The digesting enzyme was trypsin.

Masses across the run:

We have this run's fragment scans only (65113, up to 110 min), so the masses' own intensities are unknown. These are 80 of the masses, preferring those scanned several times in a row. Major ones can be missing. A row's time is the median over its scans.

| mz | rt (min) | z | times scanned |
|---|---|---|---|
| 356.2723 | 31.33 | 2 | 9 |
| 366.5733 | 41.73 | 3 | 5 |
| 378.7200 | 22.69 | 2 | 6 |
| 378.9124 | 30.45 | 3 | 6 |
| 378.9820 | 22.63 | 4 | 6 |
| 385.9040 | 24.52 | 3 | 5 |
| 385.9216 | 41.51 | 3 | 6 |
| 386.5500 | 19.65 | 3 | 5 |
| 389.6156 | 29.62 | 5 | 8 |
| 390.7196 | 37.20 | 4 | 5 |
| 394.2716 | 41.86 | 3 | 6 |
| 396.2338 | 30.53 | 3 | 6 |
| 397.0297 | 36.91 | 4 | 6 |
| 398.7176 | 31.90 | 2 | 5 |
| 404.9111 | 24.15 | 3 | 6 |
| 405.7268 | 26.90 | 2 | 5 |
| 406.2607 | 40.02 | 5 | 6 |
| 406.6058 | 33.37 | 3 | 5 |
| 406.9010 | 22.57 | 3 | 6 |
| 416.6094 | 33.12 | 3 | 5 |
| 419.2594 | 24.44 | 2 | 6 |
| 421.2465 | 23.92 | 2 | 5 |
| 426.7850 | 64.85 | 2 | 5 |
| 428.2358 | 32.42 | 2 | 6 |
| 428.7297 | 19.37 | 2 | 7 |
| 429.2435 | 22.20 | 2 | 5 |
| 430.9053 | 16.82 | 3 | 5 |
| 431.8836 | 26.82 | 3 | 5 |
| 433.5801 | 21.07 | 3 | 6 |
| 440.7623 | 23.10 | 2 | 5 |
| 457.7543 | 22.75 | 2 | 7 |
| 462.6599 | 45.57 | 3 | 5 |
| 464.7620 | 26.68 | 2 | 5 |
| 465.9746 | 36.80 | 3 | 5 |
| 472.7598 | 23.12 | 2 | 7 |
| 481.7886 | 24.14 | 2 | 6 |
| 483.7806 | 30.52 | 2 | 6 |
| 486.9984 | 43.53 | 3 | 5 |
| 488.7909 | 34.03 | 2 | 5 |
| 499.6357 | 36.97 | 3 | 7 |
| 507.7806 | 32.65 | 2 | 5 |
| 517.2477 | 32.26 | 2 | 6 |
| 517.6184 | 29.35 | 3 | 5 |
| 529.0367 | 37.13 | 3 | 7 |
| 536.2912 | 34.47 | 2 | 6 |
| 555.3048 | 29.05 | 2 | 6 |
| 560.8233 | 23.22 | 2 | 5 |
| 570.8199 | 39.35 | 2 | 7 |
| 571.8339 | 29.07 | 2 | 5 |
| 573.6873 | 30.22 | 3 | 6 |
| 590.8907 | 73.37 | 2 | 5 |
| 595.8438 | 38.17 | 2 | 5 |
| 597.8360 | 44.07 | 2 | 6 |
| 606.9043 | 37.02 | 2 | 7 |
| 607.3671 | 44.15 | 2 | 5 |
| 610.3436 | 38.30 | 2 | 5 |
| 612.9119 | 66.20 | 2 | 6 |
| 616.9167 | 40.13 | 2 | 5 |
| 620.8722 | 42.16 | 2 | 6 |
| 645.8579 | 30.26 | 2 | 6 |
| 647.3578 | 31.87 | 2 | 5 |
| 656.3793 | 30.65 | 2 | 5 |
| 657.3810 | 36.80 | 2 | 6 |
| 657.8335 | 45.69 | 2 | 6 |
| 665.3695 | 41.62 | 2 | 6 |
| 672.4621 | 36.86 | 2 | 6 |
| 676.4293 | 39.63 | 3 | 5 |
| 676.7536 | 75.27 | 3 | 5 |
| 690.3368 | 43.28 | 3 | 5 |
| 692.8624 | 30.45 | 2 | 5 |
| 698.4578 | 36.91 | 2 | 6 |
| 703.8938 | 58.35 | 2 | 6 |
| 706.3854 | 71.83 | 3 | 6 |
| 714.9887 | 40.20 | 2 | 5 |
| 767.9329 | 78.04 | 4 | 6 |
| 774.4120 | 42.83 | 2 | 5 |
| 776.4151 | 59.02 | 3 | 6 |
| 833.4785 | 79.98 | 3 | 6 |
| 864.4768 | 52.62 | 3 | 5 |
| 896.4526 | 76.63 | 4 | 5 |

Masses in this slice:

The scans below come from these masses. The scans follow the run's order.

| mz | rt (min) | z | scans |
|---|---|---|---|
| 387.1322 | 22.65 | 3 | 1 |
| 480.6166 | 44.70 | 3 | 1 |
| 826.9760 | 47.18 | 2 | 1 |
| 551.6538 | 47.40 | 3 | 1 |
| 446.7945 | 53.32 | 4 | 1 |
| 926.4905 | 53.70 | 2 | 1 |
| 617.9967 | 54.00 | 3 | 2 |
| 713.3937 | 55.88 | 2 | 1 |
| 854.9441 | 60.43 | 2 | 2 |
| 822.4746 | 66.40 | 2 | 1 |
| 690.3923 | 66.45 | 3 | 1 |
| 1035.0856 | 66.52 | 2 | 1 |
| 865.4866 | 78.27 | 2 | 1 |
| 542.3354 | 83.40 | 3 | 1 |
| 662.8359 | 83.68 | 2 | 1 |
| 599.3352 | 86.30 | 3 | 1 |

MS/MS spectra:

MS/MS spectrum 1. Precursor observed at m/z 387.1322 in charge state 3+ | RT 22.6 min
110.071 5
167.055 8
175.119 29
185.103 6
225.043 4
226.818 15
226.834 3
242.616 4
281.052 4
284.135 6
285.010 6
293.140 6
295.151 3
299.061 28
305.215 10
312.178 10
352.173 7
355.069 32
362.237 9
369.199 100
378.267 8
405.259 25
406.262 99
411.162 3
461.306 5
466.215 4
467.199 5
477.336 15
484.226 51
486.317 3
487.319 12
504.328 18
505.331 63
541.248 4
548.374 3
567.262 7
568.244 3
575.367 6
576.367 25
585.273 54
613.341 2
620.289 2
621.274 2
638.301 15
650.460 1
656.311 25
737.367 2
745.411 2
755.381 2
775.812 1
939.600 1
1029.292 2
Proposed peptide: unassigned
Seems to contain ions of: [TMTpro]-TVATDGHR, 3+, precursor 387.55. Ions: y1 175.119, y2 312.178, y3 369.199, y4 484.226, b2 505.331, b3 576.367, y5 585.273, y6 656.311, y7 755.381

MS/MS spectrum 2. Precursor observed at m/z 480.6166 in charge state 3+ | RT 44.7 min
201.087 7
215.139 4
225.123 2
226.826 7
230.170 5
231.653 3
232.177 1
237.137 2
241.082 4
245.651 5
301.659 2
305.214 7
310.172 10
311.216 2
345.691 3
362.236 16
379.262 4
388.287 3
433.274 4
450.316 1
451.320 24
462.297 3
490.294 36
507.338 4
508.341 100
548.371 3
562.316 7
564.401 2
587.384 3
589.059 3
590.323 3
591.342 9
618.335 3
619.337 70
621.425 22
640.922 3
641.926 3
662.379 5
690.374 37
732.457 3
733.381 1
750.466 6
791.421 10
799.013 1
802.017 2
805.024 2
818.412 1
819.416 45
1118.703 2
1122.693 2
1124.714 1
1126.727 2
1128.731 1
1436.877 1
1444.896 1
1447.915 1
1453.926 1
Proposed peptide: [TMTpro]-GQEAELGK[TMTpro]
Estimated confidence: very strong, 99%
Assigned peaks:
y2	508.341
b3	619.337
b5	819.416
b4	690.374
b2	490.294
y1	451.320
y3	621.425
b1	362.236
a5	791.421
a3	591.342
EA internal	201.087
intact tag	305.214
y4	750.466
a4	662.379
a2	462.297
y4-18	732.457
y3(2+)	311.216

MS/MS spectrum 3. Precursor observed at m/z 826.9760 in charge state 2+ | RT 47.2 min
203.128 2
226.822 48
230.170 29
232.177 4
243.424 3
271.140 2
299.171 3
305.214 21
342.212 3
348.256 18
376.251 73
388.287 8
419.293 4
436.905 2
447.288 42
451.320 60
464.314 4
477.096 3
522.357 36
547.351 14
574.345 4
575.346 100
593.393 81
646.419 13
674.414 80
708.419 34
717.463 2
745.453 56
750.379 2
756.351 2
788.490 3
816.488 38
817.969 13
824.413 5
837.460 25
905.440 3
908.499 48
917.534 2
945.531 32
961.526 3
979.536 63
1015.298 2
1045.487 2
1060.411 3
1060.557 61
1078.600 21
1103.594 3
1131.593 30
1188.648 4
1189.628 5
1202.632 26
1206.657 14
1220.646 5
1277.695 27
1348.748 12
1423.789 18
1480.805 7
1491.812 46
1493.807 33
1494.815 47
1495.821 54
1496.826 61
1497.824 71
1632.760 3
Proposed peptide: [TMTpro]-AAQVAAEDAAK[TMTpro]
Estimated confidence: very strong, 99%
Assigned peaks:
b3	575.346
y3	593.393
b4	674.414
b1	376.251
y7	979.536
b8	1060.557
y1	451.320
b5	745.453
y6	908.499
b2	447.288
b6	816.488
y2	522.357
y4	708.419
b7	945.531
b9	1131.593
y10	1277.695
b10	1202.632
y5	837.460
y8	1078.600
intact tag	305.214
a1	348.256
a3	547.351
y9	1206.657
a4	646.419
p-18(2+)	817.969
y9-17	1189.628
a2	419.293
y9-18	1188.648
a9	1103.594
AQV internal	299.171
a6	788.490
y7-18	961.526
a7	917.534

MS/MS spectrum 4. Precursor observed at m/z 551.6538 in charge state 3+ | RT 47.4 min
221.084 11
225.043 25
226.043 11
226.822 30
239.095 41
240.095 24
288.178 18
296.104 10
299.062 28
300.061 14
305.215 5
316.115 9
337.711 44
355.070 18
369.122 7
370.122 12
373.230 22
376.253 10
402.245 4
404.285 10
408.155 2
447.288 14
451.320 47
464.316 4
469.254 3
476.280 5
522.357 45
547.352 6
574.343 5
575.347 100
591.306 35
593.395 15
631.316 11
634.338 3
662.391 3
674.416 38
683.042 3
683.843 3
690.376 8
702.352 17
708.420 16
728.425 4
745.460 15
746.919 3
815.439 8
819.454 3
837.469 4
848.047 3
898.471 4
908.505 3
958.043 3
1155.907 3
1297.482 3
Same neutral mass as scan 3, in a different charge state and at about the same time. The peaks in common include scan 3's b4, b5, y1, y2, y3, y4, y5 and y6.
Proposed peptide: [TMTpro]-AAQVAAEDAAK[TMTpro]
Estimated confidence: very strong, 99%
Assigned peaks:
b3	575.347
y1	451.320
y2	522.357
b4	674.416
y4	708.420
b5	745.460
y3	593.395
b2	447.288
b1	376.253
AED internal	316.115
a3	547.352
intact tag	305.215
y5	837.469
b5-17	728.425
y6	908.505
y5-18	819.454

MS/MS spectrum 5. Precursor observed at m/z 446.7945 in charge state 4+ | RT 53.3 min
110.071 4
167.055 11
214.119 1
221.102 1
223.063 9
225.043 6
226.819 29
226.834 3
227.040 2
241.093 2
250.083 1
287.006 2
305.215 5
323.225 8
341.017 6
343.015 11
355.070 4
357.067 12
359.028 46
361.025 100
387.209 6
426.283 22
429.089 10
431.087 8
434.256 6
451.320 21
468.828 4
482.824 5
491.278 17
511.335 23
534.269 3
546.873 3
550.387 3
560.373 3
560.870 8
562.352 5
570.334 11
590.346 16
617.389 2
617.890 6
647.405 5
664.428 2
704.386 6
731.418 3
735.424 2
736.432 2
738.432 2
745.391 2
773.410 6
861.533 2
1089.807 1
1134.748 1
Proposed peptide: [TMTpro]-K[TMTpro]NIGVNVK[TMTpro]
Estimated confidence: very strong, 99%
Assigned peaks:
b4(2+)	511.335
b2(2+)	426.283
y1	451.320
b5(2+)	560.870
b6(2+)	617.890
intact tag	305.215
y3-17	647.405
b3(2+)	482.824
y2	550.387
y3	664.428

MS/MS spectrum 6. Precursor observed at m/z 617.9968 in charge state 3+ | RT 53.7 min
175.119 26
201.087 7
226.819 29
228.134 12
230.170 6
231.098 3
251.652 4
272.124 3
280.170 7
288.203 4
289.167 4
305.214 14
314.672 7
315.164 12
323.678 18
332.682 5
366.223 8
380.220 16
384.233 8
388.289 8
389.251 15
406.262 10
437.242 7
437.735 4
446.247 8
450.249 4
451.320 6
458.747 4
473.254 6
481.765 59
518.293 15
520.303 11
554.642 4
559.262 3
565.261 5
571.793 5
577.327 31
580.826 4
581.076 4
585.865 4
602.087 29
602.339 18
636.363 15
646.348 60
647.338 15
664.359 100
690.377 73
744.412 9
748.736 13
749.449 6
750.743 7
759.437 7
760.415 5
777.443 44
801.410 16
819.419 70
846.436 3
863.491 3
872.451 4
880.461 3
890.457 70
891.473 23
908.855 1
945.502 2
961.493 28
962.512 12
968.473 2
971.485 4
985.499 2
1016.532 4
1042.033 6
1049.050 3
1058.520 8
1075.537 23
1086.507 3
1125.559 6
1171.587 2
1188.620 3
Proposed peptide: [TMTpro]-TNGSLNAAEATETLR
Estimated confidence: very strong, 99%
Assigned peaks:
b4	664.359
y6	690.377
y8	890.457
y7	819.419
b4-18	646.348
b5	777.443
b3	577.327
y9	961.493
y1	175.119
y10	1075.537
y7-18	801.410
y3	389.251
y4	518.293
a4	636.363
intact tag	305.214
LN internal	228.134
SLN internal	315.164
b2	520.303
b1	406.262
y10-17	1058.520
b5-18	759.437
AE internal	201.087
a5	749.449
b5-17	760.415
y8-18	872.451
b8-17	1016.532
y2	288.203
TE internal	231.098
AAE internal	272.124
y11	1188.620
b7-17	945.502
y11-17	1171.587

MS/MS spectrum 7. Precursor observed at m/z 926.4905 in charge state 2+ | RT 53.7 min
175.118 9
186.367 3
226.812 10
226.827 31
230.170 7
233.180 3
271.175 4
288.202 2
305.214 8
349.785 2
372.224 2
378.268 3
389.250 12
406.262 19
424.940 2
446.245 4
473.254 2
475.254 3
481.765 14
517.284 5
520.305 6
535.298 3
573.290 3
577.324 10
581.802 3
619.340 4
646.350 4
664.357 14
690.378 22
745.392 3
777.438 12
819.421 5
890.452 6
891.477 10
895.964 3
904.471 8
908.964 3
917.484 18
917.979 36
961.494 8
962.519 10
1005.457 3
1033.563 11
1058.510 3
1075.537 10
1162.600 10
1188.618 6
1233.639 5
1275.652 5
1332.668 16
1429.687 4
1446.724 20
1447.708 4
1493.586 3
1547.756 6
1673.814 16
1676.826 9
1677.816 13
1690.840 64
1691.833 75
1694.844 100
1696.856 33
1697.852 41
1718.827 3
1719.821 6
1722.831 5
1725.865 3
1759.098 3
Same neutral mass as scan 6, in a different charge state and at about the same time. Recurring here: scan 6's y2, y3, y6, y7, y8, y9, y10 and y11.
Proposed peptide: [TMTpro]-TNGSLNAAEATETLR
Estimated confidence: very strong, 99%
Assigned peaks:
p-17(2+)	917.979
y6	690.378
y14	1446.724
b1	406.262
p-18(2+)	917.484
y13	1332.668
b4	664.357
y3	389.250
b5	777.438
b8	1033.563
b6	891.477
b9	1162.600
y10	1075.537
b7	962.519
b3	577.324
y1	175.118
y9	961.494
intact tag	305.214
y8	890.452
b2	520.305
b13-17	1547.756
y11	1188.618
y12	1275.652
b10	1233.639
y7	819.421
y5	619.340
y14-17	1429.687
b4-18	646.350
y2-17	271.175
a1	378.268
y10-17	1058.510
y3-17	372.224
y2	288.202

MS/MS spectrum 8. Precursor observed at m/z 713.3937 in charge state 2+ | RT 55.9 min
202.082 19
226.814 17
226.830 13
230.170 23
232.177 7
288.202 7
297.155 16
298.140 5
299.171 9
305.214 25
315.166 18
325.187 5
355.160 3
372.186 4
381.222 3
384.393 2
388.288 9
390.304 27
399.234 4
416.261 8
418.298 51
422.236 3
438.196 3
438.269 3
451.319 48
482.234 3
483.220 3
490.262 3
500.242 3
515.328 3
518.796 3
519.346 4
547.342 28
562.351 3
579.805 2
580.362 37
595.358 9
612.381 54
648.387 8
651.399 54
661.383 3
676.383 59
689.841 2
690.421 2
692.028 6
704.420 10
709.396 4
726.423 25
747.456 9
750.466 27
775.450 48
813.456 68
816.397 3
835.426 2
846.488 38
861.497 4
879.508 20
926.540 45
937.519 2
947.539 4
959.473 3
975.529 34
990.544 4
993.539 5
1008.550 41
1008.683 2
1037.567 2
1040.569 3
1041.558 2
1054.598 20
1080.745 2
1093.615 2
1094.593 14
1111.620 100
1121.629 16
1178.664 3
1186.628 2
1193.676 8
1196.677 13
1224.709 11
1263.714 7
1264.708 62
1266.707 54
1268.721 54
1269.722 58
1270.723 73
Proposed peptide: NSIGQLSNPVQIR
Estimated confidence: very strong, 99%
Assigned peaks:
y10	1111.620
y7	813.456
y5	612.381
y8	926.540
y6	726.423
y9	1054.598
b2	202.082
b3	315.166
b3-18	297.155
y10-17	1094.593
y11	1224.709
y5-17	595.358
IGQ internal	299.171
y3	416.261
y2	288.202
b3-17	298.140
PVQ internal	325.187
b4	372.186
y6-17	709.396
y3-17	399.234
y9-18(2+)	518.796
y4	515.328
b5	500.242
b5-17	483.220
b4-17	355.160
b5-18	482.234
PVQI internal	438.269
y10-18	1093.615
y9-17	1037.567

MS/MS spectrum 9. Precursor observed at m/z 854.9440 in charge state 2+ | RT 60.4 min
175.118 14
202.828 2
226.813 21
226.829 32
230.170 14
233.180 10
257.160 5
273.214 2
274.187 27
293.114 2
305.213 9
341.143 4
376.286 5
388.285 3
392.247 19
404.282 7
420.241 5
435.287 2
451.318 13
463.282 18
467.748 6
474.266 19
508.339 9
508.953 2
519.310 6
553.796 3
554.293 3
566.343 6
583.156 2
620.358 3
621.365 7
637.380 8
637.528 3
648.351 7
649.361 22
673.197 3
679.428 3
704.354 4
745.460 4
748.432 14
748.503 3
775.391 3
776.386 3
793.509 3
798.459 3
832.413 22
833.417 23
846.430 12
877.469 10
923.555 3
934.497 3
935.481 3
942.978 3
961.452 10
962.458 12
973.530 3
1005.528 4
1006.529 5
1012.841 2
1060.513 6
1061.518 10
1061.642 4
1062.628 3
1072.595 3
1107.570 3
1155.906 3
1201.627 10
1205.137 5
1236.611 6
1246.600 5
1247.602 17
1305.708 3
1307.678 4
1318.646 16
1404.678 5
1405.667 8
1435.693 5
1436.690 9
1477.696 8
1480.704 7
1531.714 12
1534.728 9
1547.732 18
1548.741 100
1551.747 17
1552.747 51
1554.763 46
Proposed peptide: [TMTpro]-SAWVEGATEAEVR
Estimated confidence: very strong, 99%
Assigned peaks:
y2	274.187
y8 M+1	833.417
b3	649.361
y8	832.413
b1	392.247
y4	474.266
b2	463.282
y1	175.118
b4	748.432
y9 M+1	962.458
p-17(2+)	846.430
y9	961.452
b5	877.469
intact tag	305.213
a3	621.365
y10	1060.513
y2-17	257.160
y11	1246.600
b7 M+1	1006.529
b11	1435.693
b7	1005.528
y6	704.354
b6	934.497
y7	775.391
a2	435.287

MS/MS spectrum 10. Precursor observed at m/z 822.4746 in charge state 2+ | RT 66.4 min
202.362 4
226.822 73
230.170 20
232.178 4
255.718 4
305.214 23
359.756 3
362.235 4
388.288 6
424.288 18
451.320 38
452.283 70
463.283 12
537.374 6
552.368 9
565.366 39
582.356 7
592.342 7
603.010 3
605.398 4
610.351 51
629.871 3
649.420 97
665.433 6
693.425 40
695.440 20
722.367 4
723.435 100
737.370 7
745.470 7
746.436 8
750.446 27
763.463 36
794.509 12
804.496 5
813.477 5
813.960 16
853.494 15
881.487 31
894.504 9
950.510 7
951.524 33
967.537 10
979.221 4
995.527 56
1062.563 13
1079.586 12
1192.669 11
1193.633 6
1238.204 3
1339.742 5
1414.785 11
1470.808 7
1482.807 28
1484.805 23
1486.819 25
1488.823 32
Proposed peptide: [TMTpro]-FIQGMNPTK[TMTpro]
Estimated confidence: very strong, 99%
Assigned peaks:
y3	649.420
b1	452.283
b6	995.527
b3	693.425
b2	565.366
y1	451.320
y4	763.463
y6	951.524
b5	881.487
b4	750.446
intact tag	305.214
a1	424.288
p-17(2+)	813.960
a5	853.494
y7-17	1062.563
y7	1079.586
y8	1192.669
a6	967.537
y5	894.504
y2	552.368
y4-17	746.436
a3	665.433
a2	537.374
b8	1193.633
p-18(2+)	813.477

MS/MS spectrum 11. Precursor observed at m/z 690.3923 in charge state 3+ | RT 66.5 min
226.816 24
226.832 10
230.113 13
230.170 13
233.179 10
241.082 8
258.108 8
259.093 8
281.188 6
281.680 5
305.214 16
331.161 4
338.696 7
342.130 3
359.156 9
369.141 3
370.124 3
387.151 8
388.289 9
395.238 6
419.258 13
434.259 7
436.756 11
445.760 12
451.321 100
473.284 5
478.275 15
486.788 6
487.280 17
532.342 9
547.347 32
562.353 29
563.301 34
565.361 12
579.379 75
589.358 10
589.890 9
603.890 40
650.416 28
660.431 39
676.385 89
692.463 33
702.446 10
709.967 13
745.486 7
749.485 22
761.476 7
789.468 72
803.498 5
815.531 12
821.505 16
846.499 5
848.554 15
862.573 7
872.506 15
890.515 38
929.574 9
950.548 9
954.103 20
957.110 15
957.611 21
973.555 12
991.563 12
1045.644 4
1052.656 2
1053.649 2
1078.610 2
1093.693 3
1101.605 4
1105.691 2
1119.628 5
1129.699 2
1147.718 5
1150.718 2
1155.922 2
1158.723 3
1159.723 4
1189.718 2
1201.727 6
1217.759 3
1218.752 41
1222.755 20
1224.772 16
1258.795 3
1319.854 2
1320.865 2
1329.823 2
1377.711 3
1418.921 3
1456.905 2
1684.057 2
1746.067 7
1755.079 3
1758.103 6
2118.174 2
Proposed peptide: [TMTpro]-EELLTTQEELQK[TMTpro]
Estimated confidence: very strong, 99%
Assigned peaks:
y1	451.321
b3	676.385
y2	579.379
b4	789.468
b5	890.515
b2	563.301
y3	692.463
y2-17	562.353
y4	821.505
intact tag	305.214
b5-18	872.506
TQ internal	230.113
b6	991.563
b6-18	973.555
y5	950.548
TQE internal	359.156
EE-18 internal	241.082
QE internal	258.108
QEE internal	387.151
EE internal	259.093
a4	761.476
b1	434.259
y4-18	803.498
y2-17(2+)	281.680
b7	1119.628
b7-18	1101.605
TTQ internal	331.161
b9	1377.711
QEE-18 internal	369.141
y6	1078.610
Likely also present: [TMTpro]-LK[TMTpro]NELIVAQK[TMTpro], 3+, precursor 690.11. Ions: y3 650.416, y4 749.485, y5 862.573, b4 1093.693, b6 1319.854, b7 1418.921

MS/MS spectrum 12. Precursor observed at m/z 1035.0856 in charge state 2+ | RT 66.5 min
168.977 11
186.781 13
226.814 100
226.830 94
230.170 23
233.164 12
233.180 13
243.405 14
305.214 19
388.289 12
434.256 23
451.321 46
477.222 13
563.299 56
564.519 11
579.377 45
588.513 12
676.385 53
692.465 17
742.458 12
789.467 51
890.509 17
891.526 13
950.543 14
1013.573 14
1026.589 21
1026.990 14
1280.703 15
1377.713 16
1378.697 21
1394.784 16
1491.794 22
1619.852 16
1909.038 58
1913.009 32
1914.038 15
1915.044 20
Same neutral mass as scan 11, in a different charge state and at about the same time. Recurring here: scan 11's b3, b4, b5, b9, y1, y2, y3 and y5.
Proposed peptide: [TMTpro]-EELLTTQEELQK[TMTpro]
Estimated confidence: very strong, 99%
Assigned peaks:
b2	563.299
b3	676.385
b4	789.467
y1	451.321
y2	579.377
b1	434.256
p-17(2+)	1026.589
intact tag	305.214
y3	692.465
b5	890.509
b9	1377.713
y8	1280.703
y5	950.543

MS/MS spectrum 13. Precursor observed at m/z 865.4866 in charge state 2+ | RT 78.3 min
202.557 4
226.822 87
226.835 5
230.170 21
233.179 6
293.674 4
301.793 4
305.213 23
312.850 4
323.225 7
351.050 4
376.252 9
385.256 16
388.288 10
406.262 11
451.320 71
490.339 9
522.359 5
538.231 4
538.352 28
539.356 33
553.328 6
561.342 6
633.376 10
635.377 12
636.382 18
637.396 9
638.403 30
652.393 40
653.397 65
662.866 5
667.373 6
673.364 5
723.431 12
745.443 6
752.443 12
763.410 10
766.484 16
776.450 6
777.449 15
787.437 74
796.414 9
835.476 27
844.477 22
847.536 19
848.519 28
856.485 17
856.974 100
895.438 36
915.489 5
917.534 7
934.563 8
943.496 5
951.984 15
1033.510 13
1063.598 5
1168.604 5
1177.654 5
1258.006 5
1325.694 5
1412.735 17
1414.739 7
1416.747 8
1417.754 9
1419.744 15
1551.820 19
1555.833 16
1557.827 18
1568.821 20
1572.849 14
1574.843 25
Proposed peptide: [TMTpro]-TFNEFFVRPLR
Estimated confidence: very strong, 99%
Assigned peaks:
p-17(2+)	856.974
intact tag	305.213
p-18(2+)	856.485
y3	385.256
b1	406.262
b4	796.414
y7	934.563
y7-17	917.534
b3	667.373
b2	553.328
a5	915.489
b5	943.496
y10(2+)	662.866
b8(2+)	673.364
y9	1177.654
y8	1063.598

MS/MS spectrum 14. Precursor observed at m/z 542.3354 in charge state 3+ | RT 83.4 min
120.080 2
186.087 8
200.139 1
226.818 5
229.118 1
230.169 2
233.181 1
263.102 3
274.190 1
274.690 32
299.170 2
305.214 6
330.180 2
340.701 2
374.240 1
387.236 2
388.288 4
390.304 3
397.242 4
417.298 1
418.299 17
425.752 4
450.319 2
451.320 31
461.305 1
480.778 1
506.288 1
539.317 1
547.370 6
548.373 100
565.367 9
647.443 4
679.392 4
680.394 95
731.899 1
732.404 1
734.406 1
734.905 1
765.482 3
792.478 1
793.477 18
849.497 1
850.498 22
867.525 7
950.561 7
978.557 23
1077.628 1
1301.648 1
Proposed peptide: [TMTpro]-LFDLGQVPK[TMTpro]
Estimated confidence: very strong, 99%
Assigned peaks:
y2	548.373
b3	680.394
y2(2+)	274.690
y1	451.320
b6	978.557
b5	850.498
b4	793.477
b1	418.299
b2	565.367
GQ internal	186.087
a6	950.561
intact tag	305.214
y3	647.443
a1	390.304
FD internal	263.102
a4	765.482
imm. F	120.080
LGQ internal	299.170
DL internal	229.118
b7	1077.628

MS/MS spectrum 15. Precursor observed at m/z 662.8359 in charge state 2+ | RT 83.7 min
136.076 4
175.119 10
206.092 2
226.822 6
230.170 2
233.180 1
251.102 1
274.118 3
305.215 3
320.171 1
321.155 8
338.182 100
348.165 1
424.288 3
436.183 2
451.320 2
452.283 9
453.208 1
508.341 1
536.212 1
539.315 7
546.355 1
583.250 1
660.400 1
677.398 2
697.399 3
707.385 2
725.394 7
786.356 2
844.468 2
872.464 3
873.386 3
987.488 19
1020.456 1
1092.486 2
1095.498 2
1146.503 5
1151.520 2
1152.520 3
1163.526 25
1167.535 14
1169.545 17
Proposed peptide: [TMTpro]-FSWFDYR
Estimated confidence: very strong, 99%
Assigned peaks:
y2	338.182
b5	987.488
y1	175.119
b1	452.283
y2-17	321.155
b2	539.315
b3	725.394
imm. Y	136.076
y6	873.386
a1	424.288
a3	697.399
intact tag	305.215
b4	872.464
SW internal	274.118
y3-17	436.183
y5	786.356
a4	844.468
b3-18	707.385
y4-17	583.250
y2-18	320.171
y3	453.208
SWFD internal	536.212

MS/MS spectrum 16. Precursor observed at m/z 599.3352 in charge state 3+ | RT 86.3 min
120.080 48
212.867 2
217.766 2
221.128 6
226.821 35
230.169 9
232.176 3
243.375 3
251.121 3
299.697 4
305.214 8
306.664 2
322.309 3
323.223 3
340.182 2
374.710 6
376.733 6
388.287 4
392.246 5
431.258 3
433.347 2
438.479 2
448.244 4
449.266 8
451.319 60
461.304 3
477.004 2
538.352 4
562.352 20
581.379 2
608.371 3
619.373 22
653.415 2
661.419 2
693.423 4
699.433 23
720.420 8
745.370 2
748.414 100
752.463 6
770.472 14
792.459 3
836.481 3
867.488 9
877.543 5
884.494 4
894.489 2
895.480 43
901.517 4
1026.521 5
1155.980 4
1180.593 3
Proposed peptide: [TMTpro]-SGLGEFMATFK[TMTpro]
Estimated confidence: very strong, 99%
Assigned peaks:
b5	748.414
y1	451.319
imm. F	120.080
b6	895.480
y3	699.433
b4	619.373
b3	562.352
y4	770.472
a6	867.488
b2	449.266
a5	720.420
intact tag	305.214
y4-18	752.463
y4-18(2+)	376.733
b1	392.246
b7	1026.521
y2(2+)	299.697
y5	901.517
b9-18	1180.593
b2-18	431.258

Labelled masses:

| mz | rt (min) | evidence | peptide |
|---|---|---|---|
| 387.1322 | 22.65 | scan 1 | unknown |
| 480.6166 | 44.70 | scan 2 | [TMTpro]-GQEAELGK[TMTpro] |
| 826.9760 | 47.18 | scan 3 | [TMTpro]-AAQVAAEDAAK[TMTpro] |
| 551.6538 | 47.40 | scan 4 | [TMTpro]-AAQVAAEDAAK[TMTpro] |
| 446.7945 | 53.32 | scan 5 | [TMTpro]-K[TMTpro]NIGVNVK[TMTpro] |
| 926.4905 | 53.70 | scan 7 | [TMTpro]-TNGSLNAAEATETLR |
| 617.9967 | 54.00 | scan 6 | [TMTpro]-TNGSLNAAEATETLR |
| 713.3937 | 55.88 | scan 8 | NSIGQLSNPVQIR |
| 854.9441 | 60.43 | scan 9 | [TMTpro]-SAWVEGATEAEVR |
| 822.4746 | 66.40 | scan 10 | [TMTpro]-FIQGMNPTK[TMTpro] |
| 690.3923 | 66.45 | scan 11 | [TMTpro]-EELLTTQEELQK[TMTpro] |
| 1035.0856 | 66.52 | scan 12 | [TMTpro]-EELLTTQEELQK[TMTpro] |
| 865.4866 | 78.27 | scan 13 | [TMTpro]-TFNEFFVRPLR |
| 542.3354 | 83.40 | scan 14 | [TMTpro]-LFDLGQVPK[TMTpro] |
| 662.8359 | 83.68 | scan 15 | [TMTpro]-FSWFDYR |
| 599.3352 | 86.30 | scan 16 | [TMTpro]-SGLGEFMATFK[TMTpro] |